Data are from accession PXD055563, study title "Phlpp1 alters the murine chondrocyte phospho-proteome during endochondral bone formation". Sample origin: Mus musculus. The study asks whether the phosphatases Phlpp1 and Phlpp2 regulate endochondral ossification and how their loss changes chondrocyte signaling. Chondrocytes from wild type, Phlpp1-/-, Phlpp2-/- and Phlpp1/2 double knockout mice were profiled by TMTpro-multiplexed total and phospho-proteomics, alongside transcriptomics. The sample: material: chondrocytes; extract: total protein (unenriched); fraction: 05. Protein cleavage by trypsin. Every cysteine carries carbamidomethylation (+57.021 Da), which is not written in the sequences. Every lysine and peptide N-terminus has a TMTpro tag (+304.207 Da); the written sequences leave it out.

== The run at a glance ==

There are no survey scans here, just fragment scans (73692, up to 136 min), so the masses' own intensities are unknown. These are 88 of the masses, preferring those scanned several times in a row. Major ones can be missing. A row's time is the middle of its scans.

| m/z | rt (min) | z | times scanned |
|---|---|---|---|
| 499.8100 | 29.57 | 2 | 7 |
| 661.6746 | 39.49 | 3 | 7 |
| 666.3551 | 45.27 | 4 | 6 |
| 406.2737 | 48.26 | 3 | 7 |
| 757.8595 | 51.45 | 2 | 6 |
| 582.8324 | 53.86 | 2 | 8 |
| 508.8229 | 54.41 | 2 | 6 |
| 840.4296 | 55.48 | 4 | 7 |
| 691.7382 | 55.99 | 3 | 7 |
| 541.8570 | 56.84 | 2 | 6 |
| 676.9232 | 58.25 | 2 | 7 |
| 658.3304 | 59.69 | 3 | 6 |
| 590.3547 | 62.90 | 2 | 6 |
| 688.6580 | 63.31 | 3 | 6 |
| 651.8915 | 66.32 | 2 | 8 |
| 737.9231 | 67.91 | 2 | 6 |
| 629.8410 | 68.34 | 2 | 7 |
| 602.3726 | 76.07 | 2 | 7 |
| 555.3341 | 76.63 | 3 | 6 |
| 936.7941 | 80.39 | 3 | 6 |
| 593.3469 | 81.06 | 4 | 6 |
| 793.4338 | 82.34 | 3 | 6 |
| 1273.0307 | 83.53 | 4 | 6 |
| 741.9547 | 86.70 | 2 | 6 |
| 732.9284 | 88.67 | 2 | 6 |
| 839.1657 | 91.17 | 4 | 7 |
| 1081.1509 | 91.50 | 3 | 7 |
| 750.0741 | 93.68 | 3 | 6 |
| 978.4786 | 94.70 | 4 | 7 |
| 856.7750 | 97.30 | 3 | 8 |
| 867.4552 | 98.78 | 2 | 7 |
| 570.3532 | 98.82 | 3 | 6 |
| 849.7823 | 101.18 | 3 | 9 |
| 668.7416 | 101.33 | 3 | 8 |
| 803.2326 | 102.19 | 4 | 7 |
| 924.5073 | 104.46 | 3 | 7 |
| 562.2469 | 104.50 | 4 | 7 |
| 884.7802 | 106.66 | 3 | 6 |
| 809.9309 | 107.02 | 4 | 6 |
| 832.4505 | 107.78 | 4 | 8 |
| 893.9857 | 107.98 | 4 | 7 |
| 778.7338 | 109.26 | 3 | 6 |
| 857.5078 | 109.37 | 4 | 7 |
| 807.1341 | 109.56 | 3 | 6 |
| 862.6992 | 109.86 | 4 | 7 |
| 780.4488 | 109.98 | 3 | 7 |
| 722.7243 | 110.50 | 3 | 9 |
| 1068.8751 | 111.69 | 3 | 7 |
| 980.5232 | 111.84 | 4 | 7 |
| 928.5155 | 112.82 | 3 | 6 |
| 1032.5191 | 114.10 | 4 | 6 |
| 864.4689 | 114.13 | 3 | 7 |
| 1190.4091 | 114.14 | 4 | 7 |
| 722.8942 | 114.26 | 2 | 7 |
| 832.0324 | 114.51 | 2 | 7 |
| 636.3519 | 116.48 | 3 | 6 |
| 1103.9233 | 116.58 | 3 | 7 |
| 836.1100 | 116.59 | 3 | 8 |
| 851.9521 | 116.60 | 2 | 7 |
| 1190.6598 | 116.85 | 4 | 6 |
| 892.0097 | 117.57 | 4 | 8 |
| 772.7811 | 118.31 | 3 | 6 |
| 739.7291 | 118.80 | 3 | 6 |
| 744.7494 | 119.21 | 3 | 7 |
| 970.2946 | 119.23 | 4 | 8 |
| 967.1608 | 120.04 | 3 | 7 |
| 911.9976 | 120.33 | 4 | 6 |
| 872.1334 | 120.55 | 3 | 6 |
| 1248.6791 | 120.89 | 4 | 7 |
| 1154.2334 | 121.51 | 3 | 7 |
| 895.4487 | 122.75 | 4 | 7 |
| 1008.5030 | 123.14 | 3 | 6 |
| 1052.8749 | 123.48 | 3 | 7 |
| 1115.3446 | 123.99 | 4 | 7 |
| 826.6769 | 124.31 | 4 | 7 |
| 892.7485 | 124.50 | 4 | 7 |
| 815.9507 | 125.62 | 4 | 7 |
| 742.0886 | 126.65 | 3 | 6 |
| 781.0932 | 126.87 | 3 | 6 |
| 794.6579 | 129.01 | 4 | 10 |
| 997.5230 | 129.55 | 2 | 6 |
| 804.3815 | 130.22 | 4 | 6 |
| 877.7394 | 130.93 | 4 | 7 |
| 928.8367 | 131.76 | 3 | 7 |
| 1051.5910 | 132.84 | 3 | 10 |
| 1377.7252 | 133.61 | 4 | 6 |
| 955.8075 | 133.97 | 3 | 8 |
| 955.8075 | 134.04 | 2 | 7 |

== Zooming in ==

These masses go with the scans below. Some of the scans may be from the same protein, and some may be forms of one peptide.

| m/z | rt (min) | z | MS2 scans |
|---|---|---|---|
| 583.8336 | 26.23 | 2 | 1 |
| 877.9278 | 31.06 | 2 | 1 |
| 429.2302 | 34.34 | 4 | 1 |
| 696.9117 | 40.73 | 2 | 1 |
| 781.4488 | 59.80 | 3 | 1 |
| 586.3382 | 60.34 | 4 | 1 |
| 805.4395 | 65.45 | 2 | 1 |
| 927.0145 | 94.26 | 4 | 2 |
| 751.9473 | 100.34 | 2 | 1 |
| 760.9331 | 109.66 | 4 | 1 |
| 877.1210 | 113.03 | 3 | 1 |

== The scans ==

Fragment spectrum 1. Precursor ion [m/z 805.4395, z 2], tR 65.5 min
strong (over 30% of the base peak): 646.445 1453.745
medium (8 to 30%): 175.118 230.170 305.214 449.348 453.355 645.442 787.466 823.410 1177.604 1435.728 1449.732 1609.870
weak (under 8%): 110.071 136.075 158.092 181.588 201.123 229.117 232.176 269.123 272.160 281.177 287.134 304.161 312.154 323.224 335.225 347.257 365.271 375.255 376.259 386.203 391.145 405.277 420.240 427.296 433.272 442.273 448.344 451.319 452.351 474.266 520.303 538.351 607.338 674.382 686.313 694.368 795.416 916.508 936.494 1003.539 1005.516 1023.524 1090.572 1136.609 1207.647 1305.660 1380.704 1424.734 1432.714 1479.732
Peaks accounted for: 175.118 [y1], 304.161 [y2], 474.266 [y4], 674.382 [y6], 787.466 [y7], 916.508 [y8], 1003.539 [y9], 1090.572 [y10], 1177.604 [y11], 433.272 [b1], 520.303 [b2], 607.338 [b3], 694.368 [b4], 823.410 [b5], 936.494 [b6], 1023.524 [b7], 1136.609 [b8], 1207.647 [b9], 158.092 [y1-NH3], 287.134 [y2-NH3], 386.203 [y3-NH3], 1005.516 [b7-H2O], 405.277 [a1], 795.416 [a5], 1609.870 [precursor], 272.160 [internal SLA], 391.145 [internal SSSE], 305.214 [intact tag]
Likeliest peptide: QSSSEISLAVER
Reliability: almost certain
Source protein: Protein PRRC2A (Prrc2a, Q7TSC1)

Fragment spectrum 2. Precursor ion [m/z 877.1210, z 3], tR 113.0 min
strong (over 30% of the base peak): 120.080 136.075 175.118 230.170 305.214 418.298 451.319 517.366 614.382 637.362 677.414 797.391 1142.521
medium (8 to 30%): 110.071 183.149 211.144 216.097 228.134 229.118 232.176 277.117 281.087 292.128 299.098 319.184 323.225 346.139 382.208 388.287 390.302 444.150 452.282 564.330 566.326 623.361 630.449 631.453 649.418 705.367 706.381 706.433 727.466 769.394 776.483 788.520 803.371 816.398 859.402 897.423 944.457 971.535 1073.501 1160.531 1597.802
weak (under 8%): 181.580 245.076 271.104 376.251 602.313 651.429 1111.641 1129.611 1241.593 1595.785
Peaks accounted for: 451.319 [y1], 614.382 [y2], 727.466 [y3], 971.535 [y5], 452.282 [b1], 566.326 [b2], 637.362 [b3], 797.391 [b4], 944.457 [b5], 1073.501 [b6], 1160.531 [b7], 1142.521 [b7-H2O], 1241.593 [b8-H2O], 769.394 [a4], 216.097 [internal TN], 228.134 [internal NI], 229.118 [internal ID], 245.076 [internal DE], 277.117 [internal FE], 120.080 [imm F], 136.075 [imm Y], 305.214 [intact tag]
Likeliest peptide: FNACFESVATNIDEIYK
Reliability: almost certain
Source protein: Structural maintenance of chromosomes protein 1A (Smc1a, Q9CU62)

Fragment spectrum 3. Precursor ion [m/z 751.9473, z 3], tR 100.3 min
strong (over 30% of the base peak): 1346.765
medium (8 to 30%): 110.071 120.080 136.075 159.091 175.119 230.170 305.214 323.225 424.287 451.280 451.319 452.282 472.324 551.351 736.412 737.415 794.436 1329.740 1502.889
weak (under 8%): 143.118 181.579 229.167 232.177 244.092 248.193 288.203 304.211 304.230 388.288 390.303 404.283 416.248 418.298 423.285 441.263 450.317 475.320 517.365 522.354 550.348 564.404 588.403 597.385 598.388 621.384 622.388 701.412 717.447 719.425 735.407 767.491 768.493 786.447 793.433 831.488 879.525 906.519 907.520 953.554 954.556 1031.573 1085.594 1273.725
Peaks accounted for: no ion series assigned
Likeliest peptide: not identified

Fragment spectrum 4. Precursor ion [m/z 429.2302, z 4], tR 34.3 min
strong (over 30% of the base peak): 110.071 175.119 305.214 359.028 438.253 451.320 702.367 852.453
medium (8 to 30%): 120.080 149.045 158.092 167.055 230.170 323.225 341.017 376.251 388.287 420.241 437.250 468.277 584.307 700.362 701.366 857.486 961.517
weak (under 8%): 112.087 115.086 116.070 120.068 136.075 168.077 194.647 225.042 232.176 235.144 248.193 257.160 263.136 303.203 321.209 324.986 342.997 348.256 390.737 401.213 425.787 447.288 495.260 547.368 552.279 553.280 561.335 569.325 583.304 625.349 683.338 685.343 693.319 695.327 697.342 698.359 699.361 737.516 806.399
Peaks accounted for: 451.320 [y1], 852.453 [b4], 495.260 [b5^2], 552.279 [b6^2], 110.071 [imm H], 112.087 [imm R-NH3], 120.080 [imm F], 305.214 [intact tag]
Likeliest peptide: FREDHNCK
Reliability: about even
Source protein: N-acetylgalactosaminyltransferase 7 (Galnt7, Q80VA0), if the peptide is right

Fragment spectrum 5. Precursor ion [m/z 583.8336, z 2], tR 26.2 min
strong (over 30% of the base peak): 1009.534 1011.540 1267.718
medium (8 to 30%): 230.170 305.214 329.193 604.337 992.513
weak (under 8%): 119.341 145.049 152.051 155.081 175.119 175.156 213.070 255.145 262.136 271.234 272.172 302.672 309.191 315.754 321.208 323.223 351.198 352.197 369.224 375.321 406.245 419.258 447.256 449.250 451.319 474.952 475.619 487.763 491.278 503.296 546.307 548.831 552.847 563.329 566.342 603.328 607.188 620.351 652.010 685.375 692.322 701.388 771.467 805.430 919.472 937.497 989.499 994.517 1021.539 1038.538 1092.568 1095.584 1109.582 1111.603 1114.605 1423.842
Peaks accounted for: 175.119 [y1], 272.172 [y2], 369.224 [y3], 563.329 [y5], 620.351 [y6], 805.430 [y8], 419.258 [b2], 604.337 [b4], 701.388 [b5], 255.145 [y2-NH3], 352.197 [y3-NH3], 449.250 [y4-NH3], 546.307 [y5-NH3], 603.328 [y6-NH3], 305.214 [intact tag]
Likeliest peptide: GGQGPPPPR
Reliability: almost certain
Source protein: Protein PRRC2A (Prrc2a, Q7TSC1)

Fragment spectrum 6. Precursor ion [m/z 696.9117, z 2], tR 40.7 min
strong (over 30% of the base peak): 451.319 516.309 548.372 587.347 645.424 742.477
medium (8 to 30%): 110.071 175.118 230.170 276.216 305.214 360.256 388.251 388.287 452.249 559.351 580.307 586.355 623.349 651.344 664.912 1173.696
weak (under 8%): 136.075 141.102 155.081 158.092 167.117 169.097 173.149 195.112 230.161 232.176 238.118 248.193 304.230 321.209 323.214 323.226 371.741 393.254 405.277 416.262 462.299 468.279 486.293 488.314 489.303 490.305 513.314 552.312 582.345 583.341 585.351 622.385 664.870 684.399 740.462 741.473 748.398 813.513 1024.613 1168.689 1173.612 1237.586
Peaks accounted for: 451.319 [y1], 548.372 [y2], 645.424 [y3], 742.477 [y4], 371.741 [y4^2], 813.513 [y5], 452.249 [b1], 580.307 [b2], 651.344 [b3], 748.398 [b4], 516.309 [b2-CH4SO], 587.347 [b3-CH4SO], 684.399 [b4-CH4SO], 552.312 [a2], 623.349 [a3], 664.912 [precursor-CH4SO^2], 141.102 [internal AP-CO], 167.117 [internal PP-CO], 169.097 [internal AP], 195.112 [internal PP], 305.214 [intact tag]
Likeliest peptide: M[+15.9949]QAPPPK
Reliability: almost certain
Source protein: Protein PRRC2A (Prrc2a, Q7TSC1)

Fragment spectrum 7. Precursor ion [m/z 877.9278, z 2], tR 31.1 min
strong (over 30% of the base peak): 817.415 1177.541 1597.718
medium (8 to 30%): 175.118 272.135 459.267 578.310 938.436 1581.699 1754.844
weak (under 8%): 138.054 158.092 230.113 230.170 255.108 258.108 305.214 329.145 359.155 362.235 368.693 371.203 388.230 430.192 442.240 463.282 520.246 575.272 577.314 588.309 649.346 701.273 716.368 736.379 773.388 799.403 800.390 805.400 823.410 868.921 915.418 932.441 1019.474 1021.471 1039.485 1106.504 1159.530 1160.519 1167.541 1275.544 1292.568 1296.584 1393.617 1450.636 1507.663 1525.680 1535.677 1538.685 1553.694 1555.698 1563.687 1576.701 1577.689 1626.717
Peaks accounted for: 175.118 [y1], 388.230 [y3], 459.267 [y4], 588.309 [y5], 716.368 [y6], 817.415 [y7], 932.441 [y8], 1019.474 [y9], 1106.504 [y10], 1177.541 [y11], 1292.568 [y12], 1393.617 [y13], 362.235 [b1], 463.282 [b2], 578.310 [b3], 649.346 [b4], 736.379 [b5], 823.410 [b6], 938.436 [b7], 1039.485 [b8], 1167.541 [b9], 1296.584 [b10], 158.092 [y1-NH3], 272.135 [y2-NH3], 371.203 [y3-NH3], 442.240 [y4-NH3], 799.403 [y7-H2O], 800.390 [y7-NH3], 915.418 [y8-NH3], 1159.530 [y11-H2O], 1160.519 [y11-NH3], 1275.544 [y12-NH3], 805.400 [b6-H2O], 1021.471 [b8-H2O], 868.921 [precursor-H2O^2], 1754.844 [precursor], 230.113 [internal TQ], 258.108 [internal QE], 329.145 [internal QEA], 359.155 [internal TQE], 430.192 [internal TQEA], 305.214 [intact tag]
Likeliest peptide: GTDASSDTQEAVNR
Reliability: almost certain
Source protein: DNA-directed RNA polymerase I subunit RPA34 (Polr1g, Q76KJ5)

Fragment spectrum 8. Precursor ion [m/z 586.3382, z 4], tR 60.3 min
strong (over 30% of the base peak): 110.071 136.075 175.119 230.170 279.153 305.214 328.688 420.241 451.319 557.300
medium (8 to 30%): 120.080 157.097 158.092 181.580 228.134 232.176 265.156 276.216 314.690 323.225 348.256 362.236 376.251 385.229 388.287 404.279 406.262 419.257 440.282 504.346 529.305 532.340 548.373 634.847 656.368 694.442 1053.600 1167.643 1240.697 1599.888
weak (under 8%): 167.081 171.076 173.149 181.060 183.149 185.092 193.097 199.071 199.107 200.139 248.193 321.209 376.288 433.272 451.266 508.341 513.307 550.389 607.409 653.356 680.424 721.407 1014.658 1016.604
Peaks accounted for: 451.319 [y1], 550.389 [y2], 607.409 [y3], 694.442 [y4], 1053.600 [b7], 1167.643 [b8], 634.847 [b9^2], 305.214 [intact tag]
Likeliest peptide: RPPTAPENTPSVPSGVK
Reliability: highly likely
Source protein: Protein PRRC2A (Prrc2a, Q7TSC1)

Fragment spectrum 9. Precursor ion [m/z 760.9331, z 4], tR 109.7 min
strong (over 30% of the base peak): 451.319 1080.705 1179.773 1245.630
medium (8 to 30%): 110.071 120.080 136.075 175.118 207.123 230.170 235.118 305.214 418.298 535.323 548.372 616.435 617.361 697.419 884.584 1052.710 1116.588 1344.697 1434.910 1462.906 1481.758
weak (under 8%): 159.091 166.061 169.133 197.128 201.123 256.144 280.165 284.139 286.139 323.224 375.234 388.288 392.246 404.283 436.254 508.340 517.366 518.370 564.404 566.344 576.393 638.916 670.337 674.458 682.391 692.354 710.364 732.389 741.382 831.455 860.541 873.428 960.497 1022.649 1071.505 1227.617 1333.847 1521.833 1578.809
Peaks accounted for: 175.118 [y1], 375.234 [y3], 617.361 [y5], 732.389 [y6], 831.455 [y7], 960.497 [y8], 1116.588 [y10], 1245.630 [y11], 1344.697 [y12], 1481.758 [y13], 741.382 [y13^2], 1578.809 [y14], 884.584 [b2], 1080.705 [b4], 1179.773 [b5], 638.916 [b6^2], 1462.906 [b7], 566.344 [b9^3], 1227.617 [y11-H2O], 1052.710 [a4], 1434.910 [a7], 169.133 [internal PV-CO], 197.128 [internal PV], 201.123 [internal SI], 207.123 [internal PH-CO], 235.118 [internal PH], 256.144 [internal PW-CO], 284.139 [internal PW], 286.139 [internal VEG], 110.071 [imm H], 120.080 [imm F], 159.091 [imm W], 305.214 [intact tag]
Likeliest peptide: FKPVVPWPHVEGVEVDLESIR
Reliability: almost certain
Source protein: N-acetylgalactosaminyltransferase 7 (Galnt7, Q80VA0)

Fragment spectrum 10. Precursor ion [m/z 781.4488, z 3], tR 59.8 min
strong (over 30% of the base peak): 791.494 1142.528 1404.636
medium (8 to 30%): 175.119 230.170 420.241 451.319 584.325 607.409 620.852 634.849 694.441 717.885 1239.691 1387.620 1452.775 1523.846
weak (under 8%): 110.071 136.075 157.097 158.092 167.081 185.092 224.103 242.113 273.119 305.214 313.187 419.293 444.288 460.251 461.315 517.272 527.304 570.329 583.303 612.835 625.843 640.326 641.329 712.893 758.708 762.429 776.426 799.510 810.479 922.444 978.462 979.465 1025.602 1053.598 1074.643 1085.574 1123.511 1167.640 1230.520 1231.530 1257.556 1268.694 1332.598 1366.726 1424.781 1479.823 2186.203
Same neutral mass as scan 8, at another charge. Recurring here: that scan's b7, b8, b9^2, y1, y3 and y4.
Peaks accounted for: 451.319 [y1], 607.409 [y3], 694.441 [y4], 791.494 [y5], 1074.643 [y8], 461.315 [b1], 1053.598 [b7], 527.304 [b7^2], 1167.640 [b8], 584.325 [b8^2], 1268.694 [b9], 634.849 [b9^2], 1452.775 [b11], 776.426 [b12^2], 810.479 [b5-NH3], 625.843 [b9-H2O^2], 717.885 [b11-H2O^2], 1025.602 [a7], 1424.781 [a11], 224.103 [internal PSG-H2O], 242.113 [internal PSG], 305.214 [intact tag]
Likeliest peptide: RPPTAPENTPSVPSGVK
Reliability: almost certain
Source protein: Protein PRRC2A (Prrc2a, Q7TSC1)
Probable second peptide in the scan: DYGPGSYGGLDR (2+), giving 175.119 [y1], 460.251 [y4], 517.272 [y5], 583.303 [b2], 640.326 [b3], 978.462 [y10]

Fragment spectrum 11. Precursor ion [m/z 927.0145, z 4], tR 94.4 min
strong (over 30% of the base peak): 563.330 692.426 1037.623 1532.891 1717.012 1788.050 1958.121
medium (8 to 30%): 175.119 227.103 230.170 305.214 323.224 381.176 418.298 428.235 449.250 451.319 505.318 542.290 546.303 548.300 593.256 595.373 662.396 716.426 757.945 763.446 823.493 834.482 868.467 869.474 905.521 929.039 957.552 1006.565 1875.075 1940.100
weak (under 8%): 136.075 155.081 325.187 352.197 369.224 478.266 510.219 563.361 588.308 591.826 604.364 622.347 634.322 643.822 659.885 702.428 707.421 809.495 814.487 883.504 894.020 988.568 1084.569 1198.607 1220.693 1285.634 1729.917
Peaks accounted for: 175.119 [y1], 369.224 [y3], 563.330 [y5], 662.396 [y6], 763.446 [y7], 834.482 [y8], 905.521 [y9], 1006.565 [y10], 1220.693 [y12], 1729.917 [y17], 548.300 [b3], 1037.623 [b5], 659.885 [b8^2], 716.426 [b9^2], 1532.891 [b10], 823.493 [b11^2], 1717.012 [b12], 1788.050 [b13], 1875.075 [b14], 988.568 [b15^2], 352.197 [y3-NH3], 449.250 [y4-NH3], 546.303 [y5-NH3], 707.421 [b9-H2O^2], 757.945 [b10-H2O^2], 814.487 [b11-H2O^2], 929.039 [b14-H2O^2], 1958.121 [b15-H2O], 155.081 [internal PG], 227.103 [internal PE], 381.176 [internal PGPE], 510.219 [internal PGPEE], 305.214 [intact tag]
Likeliest peptide: GADGKPPSLTLAASTPGPEETLTAATVPPPPR
Reliability: almost certain
Source protein: Protein PRRC2A (Prrc2a, Q7TSC1)

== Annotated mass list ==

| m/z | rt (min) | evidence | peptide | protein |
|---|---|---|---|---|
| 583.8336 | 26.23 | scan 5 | GGQGPPPPR | Prrc2a |
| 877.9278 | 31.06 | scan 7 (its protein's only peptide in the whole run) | GTDASSDTQEAVNR | Polr1g (rests on one peptide) |
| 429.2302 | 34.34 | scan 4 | FREDHNCK (uncertain) | Galnt7, if the peptide is right |
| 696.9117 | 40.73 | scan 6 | M[+15.9949]QAPPPK | Prrc2a |
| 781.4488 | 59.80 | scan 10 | RPPTAPENTPSVPSGVK | Prrc2a |
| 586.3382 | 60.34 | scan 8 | RPPTAPENTPSVPSGVK | Prrc2a |
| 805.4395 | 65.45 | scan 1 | QSSSEISLAVER | Prrc2a |
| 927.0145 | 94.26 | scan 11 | GADGKPPSLTLAASTPGPEETLTAATVPPPPR | Prrc2a |
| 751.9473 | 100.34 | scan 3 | unknown | - |
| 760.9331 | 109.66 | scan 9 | FKPVVPWPHVEGVEVDLESIR | Galnt7 |
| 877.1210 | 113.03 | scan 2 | FNACFESVATNIDEIYK | Smc1a |

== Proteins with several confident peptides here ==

- Scans 1, 5, 6, 8, 10 and 11: 5 peptides of Protein PRRC2A (Prrc2a, Q7TSC1). These scans cover residues 124-140, 453-464, 879-885, 908-916 and 1265-1296 of its 2158 residues.